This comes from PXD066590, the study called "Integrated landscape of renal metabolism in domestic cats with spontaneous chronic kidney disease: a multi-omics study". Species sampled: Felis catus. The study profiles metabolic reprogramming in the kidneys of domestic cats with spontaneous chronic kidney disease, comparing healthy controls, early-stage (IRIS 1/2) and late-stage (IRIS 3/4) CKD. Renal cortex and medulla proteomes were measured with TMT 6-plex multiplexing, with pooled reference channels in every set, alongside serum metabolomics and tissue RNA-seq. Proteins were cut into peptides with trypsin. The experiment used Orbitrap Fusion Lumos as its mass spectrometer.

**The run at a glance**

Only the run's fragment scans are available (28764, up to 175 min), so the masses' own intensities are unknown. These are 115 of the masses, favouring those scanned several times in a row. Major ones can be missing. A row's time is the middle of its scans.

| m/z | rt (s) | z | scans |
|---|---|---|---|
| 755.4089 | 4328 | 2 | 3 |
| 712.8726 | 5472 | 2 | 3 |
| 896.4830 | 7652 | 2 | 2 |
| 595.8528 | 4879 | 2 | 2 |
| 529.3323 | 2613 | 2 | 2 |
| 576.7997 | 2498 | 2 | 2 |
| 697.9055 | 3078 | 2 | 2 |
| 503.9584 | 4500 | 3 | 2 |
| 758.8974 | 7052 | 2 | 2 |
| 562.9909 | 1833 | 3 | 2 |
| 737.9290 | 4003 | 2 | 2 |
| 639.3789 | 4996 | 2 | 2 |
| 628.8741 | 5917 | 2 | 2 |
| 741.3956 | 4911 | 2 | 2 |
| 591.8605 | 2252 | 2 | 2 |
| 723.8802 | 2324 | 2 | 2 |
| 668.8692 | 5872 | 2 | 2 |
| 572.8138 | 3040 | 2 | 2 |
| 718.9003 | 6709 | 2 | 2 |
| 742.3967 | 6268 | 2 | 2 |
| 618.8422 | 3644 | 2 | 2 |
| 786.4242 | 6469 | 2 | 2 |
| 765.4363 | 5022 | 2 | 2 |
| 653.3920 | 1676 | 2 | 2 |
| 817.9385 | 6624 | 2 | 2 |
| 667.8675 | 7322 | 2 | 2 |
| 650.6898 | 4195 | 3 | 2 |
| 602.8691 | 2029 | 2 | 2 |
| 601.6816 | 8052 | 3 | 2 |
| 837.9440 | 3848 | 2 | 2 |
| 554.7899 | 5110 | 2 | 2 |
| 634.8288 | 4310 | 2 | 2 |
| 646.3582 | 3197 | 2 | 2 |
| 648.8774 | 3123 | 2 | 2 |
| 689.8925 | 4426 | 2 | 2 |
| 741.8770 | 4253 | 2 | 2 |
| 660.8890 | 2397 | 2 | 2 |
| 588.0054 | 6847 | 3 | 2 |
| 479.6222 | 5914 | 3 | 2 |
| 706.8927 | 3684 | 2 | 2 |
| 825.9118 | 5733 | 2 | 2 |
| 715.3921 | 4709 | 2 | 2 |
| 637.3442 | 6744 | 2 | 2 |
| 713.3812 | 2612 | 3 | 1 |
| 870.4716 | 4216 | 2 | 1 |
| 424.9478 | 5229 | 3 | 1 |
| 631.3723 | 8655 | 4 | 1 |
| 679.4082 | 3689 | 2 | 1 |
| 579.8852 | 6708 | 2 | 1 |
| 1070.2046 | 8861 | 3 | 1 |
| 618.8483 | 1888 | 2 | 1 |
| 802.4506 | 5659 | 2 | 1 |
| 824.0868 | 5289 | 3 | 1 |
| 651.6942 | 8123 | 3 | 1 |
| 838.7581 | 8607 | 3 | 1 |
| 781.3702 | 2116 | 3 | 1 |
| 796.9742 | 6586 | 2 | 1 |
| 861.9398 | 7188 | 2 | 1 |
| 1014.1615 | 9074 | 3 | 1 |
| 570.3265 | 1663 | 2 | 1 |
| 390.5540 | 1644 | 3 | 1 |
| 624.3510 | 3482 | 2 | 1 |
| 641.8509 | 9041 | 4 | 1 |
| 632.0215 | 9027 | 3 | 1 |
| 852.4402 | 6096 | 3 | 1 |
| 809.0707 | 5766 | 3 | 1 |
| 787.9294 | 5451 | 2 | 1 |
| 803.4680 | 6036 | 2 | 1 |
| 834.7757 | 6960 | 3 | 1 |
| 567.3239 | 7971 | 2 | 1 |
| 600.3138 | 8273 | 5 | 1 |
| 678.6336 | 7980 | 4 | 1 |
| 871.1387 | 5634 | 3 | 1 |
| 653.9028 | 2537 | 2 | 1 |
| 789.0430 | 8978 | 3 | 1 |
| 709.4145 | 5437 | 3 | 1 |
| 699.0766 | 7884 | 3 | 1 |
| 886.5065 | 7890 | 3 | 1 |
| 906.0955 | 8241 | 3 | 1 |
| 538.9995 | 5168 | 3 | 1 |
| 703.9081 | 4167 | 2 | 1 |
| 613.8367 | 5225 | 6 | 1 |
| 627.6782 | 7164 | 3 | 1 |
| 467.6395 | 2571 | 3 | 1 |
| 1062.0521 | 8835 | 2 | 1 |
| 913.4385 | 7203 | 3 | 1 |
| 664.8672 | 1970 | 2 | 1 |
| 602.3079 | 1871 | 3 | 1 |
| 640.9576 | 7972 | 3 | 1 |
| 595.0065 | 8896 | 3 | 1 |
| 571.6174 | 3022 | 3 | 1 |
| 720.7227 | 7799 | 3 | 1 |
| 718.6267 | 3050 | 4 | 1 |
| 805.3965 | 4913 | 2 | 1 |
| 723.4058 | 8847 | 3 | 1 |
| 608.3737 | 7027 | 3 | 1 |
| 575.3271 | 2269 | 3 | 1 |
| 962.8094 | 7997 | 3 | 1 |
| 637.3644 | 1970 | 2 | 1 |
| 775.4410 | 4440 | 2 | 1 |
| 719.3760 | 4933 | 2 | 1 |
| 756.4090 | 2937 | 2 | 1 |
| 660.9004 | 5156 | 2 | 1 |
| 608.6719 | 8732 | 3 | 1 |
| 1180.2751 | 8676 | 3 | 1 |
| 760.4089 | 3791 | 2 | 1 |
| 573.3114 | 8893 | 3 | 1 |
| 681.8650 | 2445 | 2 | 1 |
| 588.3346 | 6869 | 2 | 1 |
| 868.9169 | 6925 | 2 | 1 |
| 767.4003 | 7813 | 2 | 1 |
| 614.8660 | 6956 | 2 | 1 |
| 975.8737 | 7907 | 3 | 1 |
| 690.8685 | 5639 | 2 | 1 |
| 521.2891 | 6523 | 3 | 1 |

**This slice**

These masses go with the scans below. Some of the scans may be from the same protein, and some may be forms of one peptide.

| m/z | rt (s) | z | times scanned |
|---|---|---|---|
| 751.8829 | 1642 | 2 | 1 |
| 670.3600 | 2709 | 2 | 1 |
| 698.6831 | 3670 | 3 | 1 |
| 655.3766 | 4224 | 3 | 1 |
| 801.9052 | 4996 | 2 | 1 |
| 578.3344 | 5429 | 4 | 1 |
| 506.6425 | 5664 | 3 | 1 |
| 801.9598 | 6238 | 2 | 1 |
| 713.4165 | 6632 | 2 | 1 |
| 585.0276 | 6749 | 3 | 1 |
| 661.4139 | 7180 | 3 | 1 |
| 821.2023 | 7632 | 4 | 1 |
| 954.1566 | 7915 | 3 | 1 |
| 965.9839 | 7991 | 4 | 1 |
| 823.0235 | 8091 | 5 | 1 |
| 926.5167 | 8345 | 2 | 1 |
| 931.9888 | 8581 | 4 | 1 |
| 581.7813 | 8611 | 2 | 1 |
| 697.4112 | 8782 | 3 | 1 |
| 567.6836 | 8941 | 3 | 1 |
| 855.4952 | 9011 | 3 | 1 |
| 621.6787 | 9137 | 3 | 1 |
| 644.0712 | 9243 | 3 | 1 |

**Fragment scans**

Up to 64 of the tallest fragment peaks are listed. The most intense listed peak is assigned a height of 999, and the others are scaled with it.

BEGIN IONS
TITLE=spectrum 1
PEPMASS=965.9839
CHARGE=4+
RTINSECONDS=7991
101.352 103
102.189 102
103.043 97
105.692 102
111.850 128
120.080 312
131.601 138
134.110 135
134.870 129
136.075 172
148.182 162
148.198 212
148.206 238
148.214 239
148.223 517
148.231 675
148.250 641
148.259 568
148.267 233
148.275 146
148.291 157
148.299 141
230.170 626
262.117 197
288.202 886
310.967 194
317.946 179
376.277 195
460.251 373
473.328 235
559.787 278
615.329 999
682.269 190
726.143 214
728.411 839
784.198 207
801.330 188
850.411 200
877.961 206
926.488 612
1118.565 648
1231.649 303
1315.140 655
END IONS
Peak identities: {"y2": 288.202, "y4": 460.251, "y13^2": 877.961, "y14^2": 926.488, "y20^2": 1315.140, "b4": 615.329, "b5": 728.411, "b8": 1118.565, "b9": 1231.649, "internal-FN": 262.117, "F immonium": 120.080, "Y immonium": 136.075, "intact tag": 230.170}
Interpretation: [TMT6plex]-GAQEIFNELPC[Carbamidomethyl]EYVEPHELK[TMT6plex]EVSQN[Deamidated]GDLR isolated at M+1 (highly likely)

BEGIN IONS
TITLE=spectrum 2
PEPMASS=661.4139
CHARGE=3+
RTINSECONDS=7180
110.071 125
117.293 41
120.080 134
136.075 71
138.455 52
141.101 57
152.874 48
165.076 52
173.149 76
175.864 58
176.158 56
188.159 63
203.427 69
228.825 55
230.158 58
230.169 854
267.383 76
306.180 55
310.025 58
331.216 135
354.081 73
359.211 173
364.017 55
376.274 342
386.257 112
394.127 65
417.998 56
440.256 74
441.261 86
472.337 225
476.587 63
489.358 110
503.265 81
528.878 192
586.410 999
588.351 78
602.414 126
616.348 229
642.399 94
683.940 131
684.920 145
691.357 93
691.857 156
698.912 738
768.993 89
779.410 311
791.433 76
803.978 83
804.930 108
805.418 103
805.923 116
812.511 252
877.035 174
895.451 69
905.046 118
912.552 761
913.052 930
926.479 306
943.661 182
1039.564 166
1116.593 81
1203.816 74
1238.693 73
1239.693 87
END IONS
Peak identities: {"y1": 376.274, "y2": 489.358, "y3": 586.410, "y4": 943.661, "y4^2": 472.337, "y5^2": 528.878, "y6": 1203.816, "y6^2": 602.414, "y7^2": 683.940, "y9^2": 768.993, "y10^2": 812.511, "b1": 359.211, "b3": 503.265, "b4": 616.348, "b5": 779.410, "b6": 926.479, "b7": 1039.564, "b8^2": 698.912, "b10^2": 803.978, "a1": 331.216, "a4": 588.351, "F immonium": 120.080, "Y immonium": 136.075, "intact tag": 230.169}
Interpretation: [TMT6plex]-ESGLYFIK[TMT6plex]PLK[TMT6plex] (almost certain)

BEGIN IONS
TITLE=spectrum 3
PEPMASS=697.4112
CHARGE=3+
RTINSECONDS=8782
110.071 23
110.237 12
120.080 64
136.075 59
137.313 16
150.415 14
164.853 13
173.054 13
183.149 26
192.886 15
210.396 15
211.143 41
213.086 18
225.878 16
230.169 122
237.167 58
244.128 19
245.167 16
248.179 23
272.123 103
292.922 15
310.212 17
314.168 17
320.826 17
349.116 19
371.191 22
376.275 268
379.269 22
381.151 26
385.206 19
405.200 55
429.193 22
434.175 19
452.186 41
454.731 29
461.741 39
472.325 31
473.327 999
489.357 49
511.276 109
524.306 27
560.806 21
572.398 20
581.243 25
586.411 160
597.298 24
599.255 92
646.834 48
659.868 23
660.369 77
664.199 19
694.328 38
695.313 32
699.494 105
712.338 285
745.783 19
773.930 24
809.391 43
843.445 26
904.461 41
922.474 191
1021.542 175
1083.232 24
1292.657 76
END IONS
Peak identities: {"y1": 376.275, "y2": 473.327, "y2^2": 237.167, "y3": 586.411, "y4": 699.494, "b3": 381.151, "b4": 452.186, "b5": 599.255, "b6": 712.338, "b7": 809.391, "b7^2": 405.200, "b8": 922.474, "b8^2": 461.741, "b9": 1021.542, "b9^2": 511.276, "b10^2": 560.806, "b12": 1292.657, "b12^2": 646.834, "b4-H2O": 434.175, "b5-H2O": 581.243, "b6-H2O": 694.328, "b6-NH3": 695.313, "b8-H2O": 904.461, "internal-DG": 173.054, "internal-LP-CO": 183.149, "internal-LP": 211.143, "internal-VDG": 272.123, "internal-PIV": 310.212, "internal-VVD": 314.168, "internal-VVDG": 371.191, "internal-DGVL": 385.206, "internal-PIVVD": 524.306, "H immonium": 110.071, "F immonium": 120.080, "intact tag": 230.169}
Interpretation: ENHAFLPIVVDGVLLPK[TMT6plex] (almost certain)

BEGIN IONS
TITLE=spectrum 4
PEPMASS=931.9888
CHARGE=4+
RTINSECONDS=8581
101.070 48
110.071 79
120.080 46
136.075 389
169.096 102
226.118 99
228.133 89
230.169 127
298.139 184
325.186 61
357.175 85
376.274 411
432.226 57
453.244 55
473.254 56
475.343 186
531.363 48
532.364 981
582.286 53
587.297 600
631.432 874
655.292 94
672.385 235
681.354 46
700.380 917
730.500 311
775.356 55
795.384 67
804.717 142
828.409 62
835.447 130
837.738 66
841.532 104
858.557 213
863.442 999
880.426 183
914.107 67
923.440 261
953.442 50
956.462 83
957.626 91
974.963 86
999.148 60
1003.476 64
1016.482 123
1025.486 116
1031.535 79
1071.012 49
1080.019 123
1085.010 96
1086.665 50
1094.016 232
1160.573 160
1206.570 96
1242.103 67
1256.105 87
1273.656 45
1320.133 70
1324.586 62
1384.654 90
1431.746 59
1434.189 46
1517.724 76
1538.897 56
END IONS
Peak identities: {"y1": 376.274, "y2": 475.343, "y3": 532.364, "y4": 631.432, "y5": 730.500, "y6": 858.557, "y7": 957.626, "y8": 1086.665, "y12": 1538.897, "y23^2": 1431.746, "b3": 473.254, "b4": 587.297, "b5": 700.380, "b6": 863.442, "b8": 1031.535, "b9": 1160.573, "b10": 1273.656, "b12": 1517.724, "b15^2": 974.963, "b16^2": 1025.486, "b17^2": 1094.016, "b19^2": 1206.570, "b19^3": 804.717, "b20^2": 1256.105, "b20^3": 837.738, "b21^2": 1320.133, "b21^3": 880.426, "b22^2": 1384.654, "b22^3": 923.440, "b23^2": 1434.189, "b23^3": 956.462, "b24^3": 999.148, "y6-NH3": 841.532, "b16-H2O^2": 1016.482, "b17-H2O^2": 1085.010, "a5": 672.385, "a6": 835.447, "internal-PA": 169.096, "internal-PQ": 226.118, "internal-NI": 228.133, "internal-PAE": 298.139, "internal-PQV": 325.186, "internal-ENI": 357.175, "internal-PQVQ": 453.244, "internal-PQVQE": 582.286, "internal-PAELED": 655.292, "internal-PQVQEV": 681.354, "Q immonium": 101.070, "H immonium": 110.071, "F immonium": 120.080, "Y immonium": 136.075, "intact tag": 230.169}
Interpretation: [TMT6plex]-GGENIYPAELEDFFHTHPQVQEVQVVGVK[TMT6plex] (almost certain)

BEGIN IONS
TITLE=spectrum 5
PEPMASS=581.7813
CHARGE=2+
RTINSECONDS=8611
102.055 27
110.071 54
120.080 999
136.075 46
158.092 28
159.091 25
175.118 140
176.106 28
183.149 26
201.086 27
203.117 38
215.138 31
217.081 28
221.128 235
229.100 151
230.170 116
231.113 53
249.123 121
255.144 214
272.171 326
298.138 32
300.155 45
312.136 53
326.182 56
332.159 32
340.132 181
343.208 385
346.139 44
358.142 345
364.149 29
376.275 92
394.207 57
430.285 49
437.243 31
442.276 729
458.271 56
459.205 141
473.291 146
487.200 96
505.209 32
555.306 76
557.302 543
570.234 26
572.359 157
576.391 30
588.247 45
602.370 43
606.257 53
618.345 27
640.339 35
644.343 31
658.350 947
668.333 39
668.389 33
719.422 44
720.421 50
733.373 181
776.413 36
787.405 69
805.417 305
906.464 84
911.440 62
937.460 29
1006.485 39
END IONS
Peak identities: no ion series assigned
Interpretation: not identified

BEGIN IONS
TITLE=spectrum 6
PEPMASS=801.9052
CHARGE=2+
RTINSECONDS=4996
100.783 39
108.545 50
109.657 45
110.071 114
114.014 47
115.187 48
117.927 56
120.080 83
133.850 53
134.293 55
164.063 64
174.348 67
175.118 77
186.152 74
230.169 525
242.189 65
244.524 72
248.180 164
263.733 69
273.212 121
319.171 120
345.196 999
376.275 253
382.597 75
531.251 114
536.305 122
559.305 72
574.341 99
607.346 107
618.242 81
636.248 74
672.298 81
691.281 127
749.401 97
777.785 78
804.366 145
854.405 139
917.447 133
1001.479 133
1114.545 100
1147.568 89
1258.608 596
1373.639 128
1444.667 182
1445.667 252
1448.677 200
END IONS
Peak identities: no ion series assigned
Interpretation: none found

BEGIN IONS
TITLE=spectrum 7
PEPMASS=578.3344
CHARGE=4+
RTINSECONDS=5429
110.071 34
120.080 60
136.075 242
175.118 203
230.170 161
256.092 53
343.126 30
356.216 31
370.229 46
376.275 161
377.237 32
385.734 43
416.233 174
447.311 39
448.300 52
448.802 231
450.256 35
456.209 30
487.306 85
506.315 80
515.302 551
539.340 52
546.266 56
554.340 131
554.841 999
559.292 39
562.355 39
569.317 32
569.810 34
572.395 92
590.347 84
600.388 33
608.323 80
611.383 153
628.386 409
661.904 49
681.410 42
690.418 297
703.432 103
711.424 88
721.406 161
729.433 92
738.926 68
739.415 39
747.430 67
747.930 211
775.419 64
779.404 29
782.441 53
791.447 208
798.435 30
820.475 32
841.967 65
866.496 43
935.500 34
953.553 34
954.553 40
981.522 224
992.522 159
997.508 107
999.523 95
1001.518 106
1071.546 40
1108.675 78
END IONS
Peak identities: {"y1": 376.275, "y2": 539.340, "y3^2": 448.802, "y4^2": 506.315, "y5": 1108.675, "y5^2": 554.841, "y5^3": 370.229, "y6^2": 611.383, "y7^2": 661.904, "y8^2": 690.418, "y9^2": 747.930, "y10^2": 791.447, "y11^2": 841.967, "b2": 416.233, "b3": 515.302, "b4": 628.386, "b5": 729.433, "y8-H2O^2": 681.410, "y9-H2O^2": 738.926, "y9-NH3^2": 739.415, "y10-H2O^2": 782.441, "b5-H2O": 711.424, "b9-H2O": 1071.546, "a3": 487.306, "a4": 600.388, "Y immonium": 136.075, "intact tag": 230.170}
Interpretation: [TMT6plex]-DAVITSN[Deamidated]GTLPDK[TMT6plex]YK[TMT6plex] (almost certain)

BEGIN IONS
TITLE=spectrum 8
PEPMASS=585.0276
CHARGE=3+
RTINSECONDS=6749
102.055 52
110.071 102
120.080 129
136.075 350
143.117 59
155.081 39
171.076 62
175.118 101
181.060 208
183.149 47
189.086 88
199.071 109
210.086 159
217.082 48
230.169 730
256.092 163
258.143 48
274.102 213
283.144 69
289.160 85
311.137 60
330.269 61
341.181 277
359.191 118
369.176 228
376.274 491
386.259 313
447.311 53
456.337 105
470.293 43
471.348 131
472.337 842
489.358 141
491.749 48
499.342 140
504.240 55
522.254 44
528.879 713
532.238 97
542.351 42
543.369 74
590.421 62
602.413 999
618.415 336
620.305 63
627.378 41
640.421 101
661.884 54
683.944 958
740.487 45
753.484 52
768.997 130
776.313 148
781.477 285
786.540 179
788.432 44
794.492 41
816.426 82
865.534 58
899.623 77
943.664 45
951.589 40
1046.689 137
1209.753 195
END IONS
Against scan 2, this peptide measures about 229.16 Da lighter. Recurring here: that scan's y1, y2, y4, y4^2, y5^2, y6^2, y7^2 and y9^2. Moved by the same mass: that scan's b3 to 274.102.
Peak identities: {"y1": 376.274, "y2": 489.358, "y4": 943.664, "y4^2": 472.337, "y5^2": 528.879, "y6^2": 602.413, "y7^2": 683.944, "y8^2": 740.487, "y9^2": 768.997, "b2": 217.082, "b3": 274.102, "y2-H2O": 471.348, "b2-H2O": 199.071, "b3-H2O": 256.092, "b4-H2O": 369.176, "b5-H2O": 532.238, "a1": 102.055, "a2": 189.086, "internal-SGL": 258.143, "internal-YF-CO": 283.144, "internal-YF": 311.137, "internal-FIK[TMT6plex]": 618.415, "internal-YFIK[TMT6plex]": 781.477, "F immonium": 120.080, "Y immonium": 136.075, "intact tag": 230.169}
Interpretation: ESGLYFIK[TMT6plex]PLK[TMT6plex] (almost certain)

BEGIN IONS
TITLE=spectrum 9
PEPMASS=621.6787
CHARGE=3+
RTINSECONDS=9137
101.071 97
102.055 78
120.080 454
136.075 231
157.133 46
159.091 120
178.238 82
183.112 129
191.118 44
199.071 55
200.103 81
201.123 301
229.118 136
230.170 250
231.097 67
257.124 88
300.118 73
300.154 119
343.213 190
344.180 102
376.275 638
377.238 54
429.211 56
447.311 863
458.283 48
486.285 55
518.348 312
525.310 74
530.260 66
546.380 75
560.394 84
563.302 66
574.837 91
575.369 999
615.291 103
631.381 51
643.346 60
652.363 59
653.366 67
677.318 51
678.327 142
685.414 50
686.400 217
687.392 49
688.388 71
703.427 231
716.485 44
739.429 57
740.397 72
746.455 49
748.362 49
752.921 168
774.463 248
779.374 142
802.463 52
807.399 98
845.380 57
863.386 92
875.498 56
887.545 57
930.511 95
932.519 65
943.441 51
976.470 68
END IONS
Peak identities: {"y1": 376.275, "y2": 447.311, "y3": 518.348, "y4": 575.369, "y5": 703.427, "y6": 774.463, "y7": 887.545, "b2": 229.118, "b3": 300.154, "b7": 863.386, "b8": 976.470, "y5-NH3": 686.400, "b4-H2O": 429.211, "b5-H2O": 615.291, "b7-H2O": 845.380, "a1": 102.055, "a2": 201.123, "internal-AQ": 200.103, "internal-TE": 231.097, "internal-AQG": 257.124, "internal-TEL": 344.180, "internal-WTEL": 530.260, "Q immonium": 101.071, "F immonium": 120.080, "W immonium": 159.091, "intact tag": 230.170}
Interpretation: EVAFWTELLAQGAAK[TMT6plex] (almost certain)

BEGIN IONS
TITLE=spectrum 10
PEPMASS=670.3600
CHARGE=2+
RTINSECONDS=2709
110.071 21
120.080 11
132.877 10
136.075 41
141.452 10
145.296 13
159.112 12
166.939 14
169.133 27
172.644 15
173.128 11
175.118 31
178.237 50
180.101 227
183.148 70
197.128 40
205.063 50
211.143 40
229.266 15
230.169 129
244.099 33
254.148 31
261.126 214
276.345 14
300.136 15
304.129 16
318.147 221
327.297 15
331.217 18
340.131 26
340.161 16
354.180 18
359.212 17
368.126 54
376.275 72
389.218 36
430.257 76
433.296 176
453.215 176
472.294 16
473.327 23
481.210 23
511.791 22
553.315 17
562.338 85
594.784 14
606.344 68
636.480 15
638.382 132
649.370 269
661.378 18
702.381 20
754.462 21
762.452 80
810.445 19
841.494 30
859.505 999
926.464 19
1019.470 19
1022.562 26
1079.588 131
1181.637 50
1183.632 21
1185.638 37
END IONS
Peak identities: {"y1": 376.275, "y2": 433.296, "y3": 562.338, "y4": 649.370, "y5": 762.452, "y6": 859.505, "y6^2": 430.257, "y7": 1022.562, "y7^2": 511.791, "y8": 1079.588, "b2": 261.126, "b3": 318.147, "b4": 481.210, "y6-H2O": 841.494, "b2-CH4SO": 197.128, "b3-CH4SO": 254.148, "b3-H2O": 300.136, "a4": 453.215, "internal-PL-CO": 183.148, "internal-M[Oxidation]G": 205.063, "internal-PL": 211.143, "internal-M[Oxidation]GY": 368.126, "Y immonium": 136.075, "intact tag": 230.169}
Interpretation: LM[Oxidation]GYPLSEGK[TMT6plex] (almost certain)

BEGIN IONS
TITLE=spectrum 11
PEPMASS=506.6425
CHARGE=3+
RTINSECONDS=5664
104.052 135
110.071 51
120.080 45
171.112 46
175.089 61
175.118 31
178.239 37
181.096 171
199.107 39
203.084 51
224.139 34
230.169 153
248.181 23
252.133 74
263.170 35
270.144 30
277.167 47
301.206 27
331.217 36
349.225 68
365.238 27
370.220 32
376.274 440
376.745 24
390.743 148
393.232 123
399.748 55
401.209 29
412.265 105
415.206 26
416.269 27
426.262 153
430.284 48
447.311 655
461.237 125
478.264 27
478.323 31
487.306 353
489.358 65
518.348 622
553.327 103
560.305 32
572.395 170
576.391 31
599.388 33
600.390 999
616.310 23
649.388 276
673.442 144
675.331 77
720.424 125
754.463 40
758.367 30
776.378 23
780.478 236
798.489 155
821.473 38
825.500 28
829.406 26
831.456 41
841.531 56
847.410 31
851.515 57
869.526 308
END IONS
Peak identities: {"y1": 376.274, "y2": 447.311, "y3": 518.348, "y4": 649.388, "y5": 720.424, "y6": 821.473, "b1": 331.217, "b2": 430.284, "b3": 487.306, "b4": 600.390, "b6": 798.489, "b7": 869.526, "b6-H2O": 780.478, "b7-H2O": 851.515, "a4": 572.395, "a7": 841.531, "internal-GL": 171.112, "internal-AM-CO": 175.089, "internal-PT-H2O": 181.096, "internal-PT": 199.107, "internal-AM": 203.084, "internal-PTA-H2O": 252.133, "internal-PTA": 270.144, "M immonium": 104.052, "intact tag": 230.169}
Interpretation: [TMT6plex]-TVGLPTAMAAK[TMT6plex] (almost certain)

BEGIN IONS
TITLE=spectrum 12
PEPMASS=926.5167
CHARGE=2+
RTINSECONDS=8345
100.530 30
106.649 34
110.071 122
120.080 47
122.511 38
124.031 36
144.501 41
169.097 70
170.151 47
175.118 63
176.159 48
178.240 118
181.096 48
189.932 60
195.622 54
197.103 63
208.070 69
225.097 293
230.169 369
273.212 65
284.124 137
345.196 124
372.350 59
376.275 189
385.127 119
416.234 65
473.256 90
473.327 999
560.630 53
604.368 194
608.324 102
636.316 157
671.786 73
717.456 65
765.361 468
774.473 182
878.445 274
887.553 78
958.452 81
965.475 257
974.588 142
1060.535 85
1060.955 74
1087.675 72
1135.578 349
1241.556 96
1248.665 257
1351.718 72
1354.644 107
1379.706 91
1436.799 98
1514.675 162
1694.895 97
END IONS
Peak identities: {"y1": 376.275, "y2": 473.327, "y3": 604.368, "y4": 717.456, "y5": 774.473, "y6": 887.553, "y7": 974.588, "y8": 1087.675, "y11": 1436.799, "b1": 345.196, "b2": 416.234, "b3": 473.256, "b4": 636.316, "b5": 765.361, "b6": 878.445, "b7": 965.475, "b9": 1135.578, "b10": 1248.665, "b11": 1379.706, "a4": 608.324, "a11": 1351.718, "intact tag": 230.169}
Interpretation: [TMT6plex]-DAGYEISLGLMPK[TMT6plex] (almost certain)

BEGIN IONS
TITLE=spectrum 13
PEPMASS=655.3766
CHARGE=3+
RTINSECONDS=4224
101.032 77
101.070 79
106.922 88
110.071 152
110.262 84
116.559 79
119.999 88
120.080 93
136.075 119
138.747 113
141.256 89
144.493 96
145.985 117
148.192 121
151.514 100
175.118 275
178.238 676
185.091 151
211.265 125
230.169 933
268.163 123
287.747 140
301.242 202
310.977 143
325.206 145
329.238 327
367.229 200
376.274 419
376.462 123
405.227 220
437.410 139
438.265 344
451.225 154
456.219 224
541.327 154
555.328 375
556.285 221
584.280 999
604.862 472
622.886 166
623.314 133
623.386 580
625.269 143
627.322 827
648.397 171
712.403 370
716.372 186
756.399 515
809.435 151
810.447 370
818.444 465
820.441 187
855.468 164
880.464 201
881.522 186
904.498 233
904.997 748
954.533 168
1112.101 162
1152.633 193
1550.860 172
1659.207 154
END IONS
Peak identities: {"y1": 175.118, "y6": 756.399, "y7": 855.468, "y8": 954.533, "y12^2": 712.403, "y14^2": 818.444, "b1": 329.238, "b8^2": 555.328, "b9^2": 604.862, "b5-NH3": 809.435, "b6-NH3": 880.464, "a1": 301.242, "Q immonium": 101.070, "intact tag": 230.169}
Interpretation: [TMT6plex]-VPDREALVVPQENIR (highly likely)

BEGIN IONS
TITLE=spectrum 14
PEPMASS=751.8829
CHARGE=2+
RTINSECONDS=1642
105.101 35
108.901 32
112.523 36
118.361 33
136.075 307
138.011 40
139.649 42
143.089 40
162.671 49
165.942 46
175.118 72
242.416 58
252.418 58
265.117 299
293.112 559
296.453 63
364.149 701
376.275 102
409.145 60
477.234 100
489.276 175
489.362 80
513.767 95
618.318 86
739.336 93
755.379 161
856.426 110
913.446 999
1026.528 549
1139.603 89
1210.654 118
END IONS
Peak identities: {"y1": 175.118, "y4": 489.276, "y5": 618.318, "y6": 755.379, "y7": 856.426, "y8": 913.446, "y9": 1026.528, "y9^2": 513.767, "y10": 1139.603, "y11": 1210.654, "b2": 293.112, "b3": 364.149, "b4": 477.234, "a2": 265.117, "Y immonium": 136.075}
Interpretation: YEALIGTHESNIR (almost certain)

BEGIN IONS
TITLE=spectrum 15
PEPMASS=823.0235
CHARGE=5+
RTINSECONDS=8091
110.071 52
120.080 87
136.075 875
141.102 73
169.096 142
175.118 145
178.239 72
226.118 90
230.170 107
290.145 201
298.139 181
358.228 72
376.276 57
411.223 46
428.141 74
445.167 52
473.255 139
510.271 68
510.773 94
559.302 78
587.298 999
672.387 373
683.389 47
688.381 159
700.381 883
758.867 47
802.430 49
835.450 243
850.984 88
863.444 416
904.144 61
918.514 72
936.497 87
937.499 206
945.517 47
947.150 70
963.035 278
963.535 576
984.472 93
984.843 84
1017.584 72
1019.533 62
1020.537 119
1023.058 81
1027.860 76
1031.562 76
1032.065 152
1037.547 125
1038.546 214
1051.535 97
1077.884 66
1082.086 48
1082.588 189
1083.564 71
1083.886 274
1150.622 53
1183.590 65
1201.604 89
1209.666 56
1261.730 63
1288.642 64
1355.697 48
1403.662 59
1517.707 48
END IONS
Relative to scan 4, the neutral mass is about 386.16 Da heavier. The peaks in common include that scan's b3, b4, b5 and b6. Moved by the same mass: scan 4's y3 to 918.514 (y6 here), y4 to 1017.584 (y7 here).
Peak identities: {"y1": 175.118, "y2": 290.145, "y6": 918.514, "y7": 1017.584, "y15^2": 963.035, "y16^2": 1031.562, "y17^2": 1082.086, "y18^2": 1150.622, "b3": 473.255, "b4": 587.298, "b5": 700.381, "b6": 863.444, "y16-NH3^2": 1023.058, "a4": 559.302, "a5": 672.387, "a6": 835.450, "internal-PA-CO": 141.102, "internal-PA": 169.096, "internal-PQ": 226.118, "internal-PAE": 298.139, "internal-PAEL": 411.223, "H immonium": 110.071, "F immonium": 120.080, "Y immonium": 136.075, "intact tag": 230.170, "y15^2+i": 963.535, "y16^2+i": 1032.065}
Interpretation: [TMT6plex]-GGENIYPAELEDFFHTHPQVQEVQVVGVK[TMT6plex]DDR (highly likely)

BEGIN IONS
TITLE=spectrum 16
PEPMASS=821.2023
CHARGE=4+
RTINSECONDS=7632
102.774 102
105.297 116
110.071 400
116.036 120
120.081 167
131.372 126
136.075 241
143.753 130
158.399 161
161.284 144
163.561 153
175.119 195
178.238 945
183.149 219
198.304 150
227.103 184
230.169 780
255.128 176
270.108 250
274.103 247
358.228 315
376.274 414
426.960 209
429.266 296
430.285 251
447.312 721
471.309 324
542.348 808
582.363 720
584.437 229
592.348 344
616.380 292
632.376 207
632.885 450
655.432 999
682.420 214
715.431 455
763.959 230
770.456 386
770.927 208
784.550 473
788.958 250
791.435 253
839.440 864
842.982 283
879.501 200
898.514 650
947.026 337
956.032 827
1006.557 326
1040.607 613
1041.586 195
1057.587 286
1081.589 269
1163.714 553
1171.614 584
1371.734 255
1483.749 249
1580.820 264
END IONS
Peak identities: no ion series assigned
Interpretation: no reliable match

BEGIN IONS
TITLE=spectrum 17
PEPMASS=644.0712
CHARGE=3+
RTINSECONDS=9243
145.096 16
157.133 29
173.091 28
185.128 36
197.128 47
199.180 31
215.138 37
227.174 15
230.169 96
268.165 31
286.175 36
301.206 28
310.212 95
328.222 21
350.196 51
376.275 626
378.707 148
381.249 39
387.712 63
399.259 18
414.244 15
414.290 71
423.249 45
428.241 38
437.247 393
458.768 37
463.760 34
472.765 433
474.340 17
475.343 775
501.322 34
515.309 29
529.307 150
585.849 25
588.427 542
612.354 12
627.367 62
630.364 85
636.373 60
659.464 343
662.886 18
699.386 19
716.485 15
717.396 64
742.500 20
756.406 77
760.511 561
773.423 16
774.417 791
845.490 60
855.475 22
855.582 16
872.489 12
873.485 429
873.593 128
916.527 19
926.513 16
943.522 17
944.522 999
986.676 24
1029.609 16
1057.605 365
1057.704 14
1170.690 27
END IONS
Peak identities: {"y1": 376.275, "y2": 475.343, "y3": 588.427, "y4": 659.464, "y5": 760.511, "y6": 873.593, "y7": 986.676, "b1": 301.206, "b2": 414.290, "b3": 501.322, "b4": 630.364, "b5": 717.396, "b6": 774.417, "b7": 873.485, "b8": 944.522, "b9": 1057.605, "b10": 1170.690, "y5-H2O": 742.500, "y6-H2O": 855.582, "b4-H2O": 612.354, "b5-H2O": 699.386, "b6-H2O": 756.406, "b7-H2O": 855.475, "b8-H2O": 926.513, "a7": 845.490, "a8": 916.527, "a9": 1029.609, "internal-TA-CO": 145.096, "internal-AL-CO": 157.133, "internal-TA": 173.091, "internal-AL": 185.128, "internal-IT-H2O": 197.128, "internal-LI-CO": 199.180, "internal-IT": 215.138, "internal-LI": 227.174, "internal-ITA-H2O": 268.165, "internal-ITA": 286.175, "internal-LIT-H2O": 310.212, "internal-LIT": 328.222, "internal-ALIT": 399.259, "intact tag": 230.169}
Interpretation: [TMT6plex]-AISESGVALITALVK[TMT6plex] (almost certain)

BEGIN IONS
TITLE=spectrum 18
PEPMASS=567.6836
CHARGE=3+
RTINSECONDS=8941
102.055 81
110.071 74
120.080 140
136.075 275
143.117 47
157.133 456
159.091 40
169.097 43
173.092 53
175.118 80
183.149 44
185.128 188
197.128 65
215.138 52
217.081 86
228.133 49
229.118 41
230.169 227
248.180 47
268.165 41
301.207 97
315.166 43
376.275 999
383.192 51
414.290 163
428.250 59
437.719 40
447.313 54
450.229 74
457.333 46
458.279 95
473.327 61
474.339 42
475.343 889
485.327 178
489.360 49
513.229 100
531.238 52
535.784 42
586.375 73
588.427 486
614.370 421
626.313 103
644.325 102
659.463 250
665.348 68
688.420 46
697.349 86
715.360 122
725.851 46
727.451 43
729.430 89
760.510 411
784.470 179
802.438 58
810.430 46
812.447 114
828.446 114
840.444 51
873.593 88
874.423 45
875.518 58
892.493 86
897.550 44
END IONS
Relative to scan 17, the neutral mass is about 229.16 Da lighter. Recurring here: scan 17's y1, y2, y3, y4, y5 and y6. Moved by the same mass: scan 17's b2 to 185.128, b7 to 644.325, b8 to 715.360, b9 to 828.446.
Peak identities: {"y1": 376.275, "y2": 475.343, "y3": 588.427, "y4": 659.463, "y5": 760.510, "y6": 873.593, "b2": 185.128, "b7": 644.325, "b8": 715.360, "b9": 828.446, "y2-H2O": 457.333, "y7-NH3^2": 485.327, "b4-H2O": 383.192, "b7-H2O": 626.313, "b8-H2O": 697.349, "b9-H2O": 810.430, "a2": 157.133, "internal-TA": 173.092, "internal-IT-H2O": 197.128, "internal-IT": 215.138, "internal-SE": 217.081, "internal-GVA": 228.133, "internal-SGVA": 315.166, "E immonium": 102.055, "intact tag": 230.169}
Interpretation: AISESGVALITALVK[TMT6plex] (almost certain)

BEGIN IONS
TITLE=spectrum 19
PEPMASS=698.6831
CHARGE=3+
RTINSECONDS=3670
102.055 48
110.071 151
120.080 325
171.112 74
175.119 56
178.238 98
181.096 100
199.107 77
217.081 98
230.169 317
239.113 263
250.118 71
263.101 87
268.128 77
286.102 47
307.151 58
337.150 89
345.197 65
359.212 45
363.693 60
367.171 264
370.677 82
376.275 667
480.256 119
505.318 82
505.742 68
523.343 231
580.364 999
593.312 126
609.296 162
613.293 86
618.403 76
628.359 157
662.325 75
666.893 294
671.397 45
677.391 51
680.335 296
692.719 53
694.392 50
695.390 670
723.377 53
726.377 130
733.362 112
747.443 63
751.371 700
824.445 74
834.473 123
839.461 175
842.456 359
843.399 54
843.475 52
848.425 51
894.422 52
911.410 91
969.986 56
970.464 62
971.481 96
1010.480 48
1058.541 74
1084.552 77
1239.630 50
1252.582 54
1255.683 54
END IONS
Peak identities: no ion series assigned
Interpretation: unidentified

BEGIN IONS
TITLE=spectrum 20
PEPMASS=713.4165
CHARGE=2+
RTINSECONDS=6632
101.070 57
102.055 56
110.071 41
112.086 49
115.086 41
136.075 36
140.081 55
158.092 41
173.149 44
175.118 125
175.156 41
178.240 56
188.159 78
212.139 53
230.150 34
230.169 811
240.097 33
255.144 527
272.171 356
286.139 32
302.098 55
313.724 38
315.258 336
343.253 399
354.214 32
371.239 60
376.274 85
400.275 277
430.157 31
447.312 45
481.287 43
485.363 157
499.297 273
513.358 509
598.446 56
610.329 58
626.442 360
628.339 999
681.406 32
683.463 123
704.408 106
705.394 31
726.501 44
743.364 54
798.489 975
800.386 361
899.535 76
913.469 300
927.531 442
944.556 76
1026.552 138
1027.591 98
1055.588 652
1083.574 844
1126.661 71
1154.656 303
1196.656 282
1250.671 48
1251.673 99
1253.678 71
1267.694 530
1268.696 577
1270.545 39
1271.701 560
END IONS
Peak identities: {"y1": 175.118, "y2": 272.171, "y3": 371.239, "y4": 499.297, "y5": 628.339, "y6": 743.364, "y7": 800.386, "y8": 913.469, "y9": 1026.552, "y10": 1083.574, "b1": 343.253, "b2": 400.275, "b3": 513.358, "b4": 626.442, "b5": 683.463, "b6": 798.489, "b7": 927.531, "b8": 1055.588, "b9": 1154.656, "y1-NH3": 158.092, "y2-NH3": 255.144, "y3-NH3": 354.214, "y4-H2O": 481.287, "y5-H2O": 610.329, "a1": 315.258, "a3": 485.363, "a4": 598.446, "a7": 899.535, "a8": 1027.591, "a9": 1126.661, "prec-H2O^2": 704.408, "internal-LGD": 286.139, "internal-GDE": 302.098, "internal-GDEQ": 430.157, "Q immonium": 101.070, "E immonium": 102.055, "R-NH3 immonium": 112.086, "intact tag": 230.169}
Interpretation: [TMT6plex]-LGLLGDEQVPR (almost certain)

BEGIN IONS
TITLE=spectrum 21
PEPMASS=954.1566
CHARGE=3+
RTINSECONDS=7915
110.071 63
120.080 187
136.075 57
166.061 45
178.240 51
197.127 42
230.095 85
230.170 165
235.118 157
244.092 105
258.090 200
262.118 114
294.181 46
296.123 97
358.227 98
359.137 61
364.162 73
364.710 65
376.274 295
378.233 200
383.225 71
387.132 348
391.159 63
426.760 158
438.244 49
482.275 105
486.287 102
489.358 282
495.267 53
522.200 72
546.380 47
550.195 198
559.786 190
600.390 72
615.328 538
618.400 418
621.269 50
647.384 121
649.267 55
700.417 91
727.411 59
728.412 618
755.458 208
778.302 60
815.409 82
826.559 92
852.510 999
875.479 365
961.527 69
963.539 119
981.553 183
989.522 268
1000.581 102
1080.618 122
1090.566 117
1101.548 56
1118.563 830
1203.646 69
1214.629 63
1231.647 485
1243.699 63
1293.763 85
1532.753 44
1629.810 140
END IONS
Peak identities: {"y1": 376.274, "y2": 489.358, "y3": 618.400, "y4": 755.458, "y4^2": 378.233, "y5": 852.510, "y5^2": 426.760, "y6": 981.553, "y7": 1080.618, "y10": 1532.753, "y11": 1629.810, "y11^2": 815.409, "b2": 358.227, "b3": 486.287, "b4": 615.328, "b5": 728.412, "b6": 875.479, "b7": 989.522, "b8": 1118.563, "b9": 1231.647, "y3-H2O": 600.390, "y6-H2O": 963.539, "y6-H2O^2": 482.275, "b8-NH3": 1101.548, "b9-NH3": 1214.629, "a5": 700.417, "a7": 961.527, "a8": 1090.566, "a9": 1203.646, "internal-PC[Carbamidomethyl]-CO": 230.095, "internal-PH": 235.118, "internal-NE": 244.092, "internal-PC[Carbamidomethyl]": 258.090, "internal-FN": 262.118, "internal-EPH": 364.162, "internal-PC[Carbamidomethyl]E": 387.132, "internal-FNE": 391.159, "internal-PC[Carbamidomethyl]EY": 550.195, "internal-PC[Carbamidomethyl]EYV": 649.267, "internal-PC[Carbamidomethyl]EYVE": 778.302, "H immonium": 110.071, "F immonium": 120.080, "Y immonium": 136.075, "intact tag": 230.170}
Interpretation: [TMT6plex]-GAQEIFNELPC[Carbamidomethyl]EYVEPHELK[TMT6plex] (almost certain)

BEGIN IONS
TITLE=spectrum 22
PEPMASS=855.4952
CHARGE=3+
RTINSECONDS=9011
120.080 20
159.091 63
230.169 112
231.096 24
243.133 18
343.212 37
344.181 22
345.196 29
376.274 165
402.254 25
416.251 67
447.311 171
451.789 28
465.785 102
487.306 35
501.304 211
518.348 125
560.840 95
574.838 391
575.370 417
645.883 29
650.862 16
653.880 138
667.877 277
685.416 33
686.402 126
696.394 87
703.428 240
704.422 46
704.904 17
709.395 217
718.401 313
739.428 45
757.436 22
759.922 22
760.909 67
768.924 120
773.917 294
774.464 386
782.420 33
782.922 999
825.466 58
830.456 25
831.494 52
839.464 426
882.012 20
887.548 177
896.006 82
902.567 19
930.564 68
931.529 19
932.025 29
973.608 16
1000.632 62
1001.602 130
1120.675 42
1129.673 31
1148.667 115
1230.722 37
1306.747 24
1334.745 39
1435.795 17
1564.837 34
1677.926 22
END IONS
Relative to scan 9, this peptide measures about 701.45 Da heavier. Recurring here: that scan's y1, y2, y3, y4, y5, y6 and y7. Moved by the same mass: that scan's b2 to 930.564 (b4 here), b3 to 1001.602 (b5 here), b7 to 1564.837 (b9 here), b8 to 1677.926 (b10 here).
Peak identities: {"y1": 376.274, "y2": 447.311, "y3": 518.348, "y4": 575.370, "y5": 703.428, "y6": 774.464, "y7": 887.548, "y8": 1000.632, "y9": 1129.673, "y10": 1230.722, "b1": 345.196, "b3": 831.494, "b3^2": 416.251, "b4": 930.564, "b4^2": 465.785, "b5": 1001.602, "b5^2": 501.304, "b6": 1148.667, "b6^2": 574.838, "b7": 1334.745, "b7^2": 667.877, "b8": 1435.795, "b8^2": 718.401, "b9": 1564.837, "b9^2": 782.922, "b10": 1677.926, "b10^2": 839.464, "b11^2": 896.006, "b12^2": 931.529, "y5-NH3": 686.402, "y6-NH3": 757.436, "b8-H2O^2": 709.395, "b9-H2O^2": 773.917, "b10-H2O^2": 830.456, "a4": 902.567, "a5": 973.608, "a6": 1120.675, "a7": 1306.747, "internal-TE": 231.096, "internal-EL": 243.133, "internal-TEL": 344.181, "internal-K[TMT6plex]E": 487.306, "F immonium": 120.080, "W immonium": 159.091, "intact tag": 230.169, "b12^2+i": 932.025}
Interpretation: [TMT6plex]-DK[TMT6plex]EVAFWTELLAQGAAK[TMT6plex] (almost certain)

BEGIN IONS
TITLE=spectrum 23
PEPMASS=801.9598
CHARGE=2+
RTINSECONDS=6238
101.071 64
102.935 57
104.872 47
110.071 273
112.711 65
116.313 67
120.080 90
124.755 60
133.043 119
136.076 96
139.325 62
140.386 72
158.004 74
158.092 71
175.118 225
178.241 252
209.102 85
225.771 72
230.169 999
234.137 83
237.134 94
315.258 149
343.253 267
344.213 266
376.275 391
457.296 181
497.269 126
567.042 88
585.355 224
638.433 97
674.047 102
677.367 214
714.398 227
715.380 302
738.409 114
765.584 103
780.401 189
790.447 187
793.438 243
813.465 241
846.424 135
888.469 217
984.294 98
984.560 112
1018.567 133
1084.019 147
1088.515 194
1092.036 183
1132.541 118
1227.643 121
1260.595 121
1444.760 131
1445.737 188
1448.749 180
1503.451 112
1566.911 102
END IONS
Peak identities: {"y1": 376.275, "y4": 677.367, "y5": 790.447, "y7": 1018.567, "b1": 344.213, "b2": 457.296, "b3": 585.355, "b4": 714.398, "b5": 813.465, "b9": 1227.643, "prec-NH3^2": 793.438, "Q immonium": 101.071, "intact tag": 230.169}
Interpretation: [TMT6plex]-NLQEVLGEDK[TMT6plex] (almost certain)

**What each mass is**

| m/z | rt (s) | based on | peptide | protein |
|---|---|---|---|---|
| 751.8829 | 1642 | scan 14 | YEALIGTHESNIR | FGG |
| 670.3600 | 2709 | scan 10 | LM[Oxidation]GYPLSEGK[TMT6plex] | CES-K1 |
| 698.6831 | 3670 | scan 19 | not assigned | - |
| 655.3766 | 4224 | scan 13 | [TMT6plex]-VPDREALVVPQENIR | ACSF2 |
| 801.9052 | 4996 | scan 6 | not assigned | - |
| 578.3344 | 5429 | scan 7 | [TMT6plex]-DAVITSN[Deamidated]GTLPDK[TMT6plex]YK[TMT6plex] | AASS |
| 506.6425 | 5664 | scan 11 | [TMT6plex]-TVGLPTAMAAK[TMT6plex] | AASS |
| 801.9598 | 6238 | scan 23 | [TMT6plex]-NLQEVLGEDK[TMT6plex] | YARS1 |
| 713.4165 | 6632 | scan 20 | [TMT6plex]-LGLLGDEQVPR | AASS |
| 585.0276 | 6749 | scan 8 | ESGLYFIK[TMT6plex]PLK[TMT6plex] | FGG |
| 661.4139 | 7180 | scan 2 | [TMT6plex]-ESGLYFIK[TMT6plex]PLK[TMT6plex] | FGG |
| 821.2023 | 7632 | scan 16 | not assigned | - |
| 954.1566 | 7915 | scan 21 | [TMT6plex]-GAQEIFNELPC[Carbamidomethyl]EYVEPHELK[TMT6plex] | AASS |
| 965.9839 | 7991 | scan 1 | [TMT6plex]-GAQEIFNELPC[Carbamidomethyl]EYVEPHELK[TMT6plex]EVSQN[Deamidated]GDLR isolated at M+1 | AASS |
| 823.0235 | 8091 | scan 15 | [TMT6plex]-GGENIYPAELEDFFHTHPQVQEVQVVGVK[TMT6plex]DDR | ACSF2 |
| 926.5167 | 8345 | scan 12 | [TMT6plex]-DAGYEISLGLMPK[TMT6plex] | AASS |
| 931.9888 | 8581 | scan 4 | [TMT6plex]-GGENIYPAELEDFFHTHPQVQEVQVVGVK[TMT6plex] | ACSF2 |
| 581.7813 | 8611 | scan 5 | not assigned | - |
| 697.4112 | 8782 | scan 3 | ENHAFLPIVVDGVLLPK[TMT6plex] | CES-K1 |
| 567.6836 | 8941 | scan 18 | AISESGVALITALVK[TMT6plex] | CES-K1 |
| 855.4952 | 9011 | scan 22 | [TMT6plex]-DK[TMT6plex]EVAFWTELLAQGAAK[TMT6plex] | CES-K1 |
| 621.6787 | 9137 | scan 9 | EVAFWTELLAQGAAK[TMT6plex] | CES-K1 |
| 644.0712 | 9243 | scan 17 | [TMT6plex]-AISESGVALITALVK[TMT6plex] | CES-K1 |

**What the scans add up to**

- Scans 1, 7, 11, 12, 20 and 21: 6 peptides of Saccharopine dehydrogenase (NAD(+), L-glutamate-forming) (AASS, A0ABI7W0N0). These scans cover residues 273-285, 303-331, 519-533, 873-883 and 946-956 of its 999 residues.
- Scans 2, 8 and 14: 2 peptides of Fibrinogen C-terminal domain-containing protein (FGG, A0ABI7YZQ5). These scans cover residues 122-134 and 200-210 of its 448 residues.
- Scans 3, 9, 10, 17, 18 and 22: 5 peptides of Carboxylic ester hydrolase (CES-K1, Q766D7). These scans cover residues 244-258, 314-330, 362-371 and 540-556 of its 566 residues.
- Scans 4, 13 and 15: 3 peptides of Medium-chain acyl-CoA ligase ACSF2, mitochondrial (ACSF2, A0ABI8ACU1). These scans cover residues 85-99 and 516-547 of its 615 residues.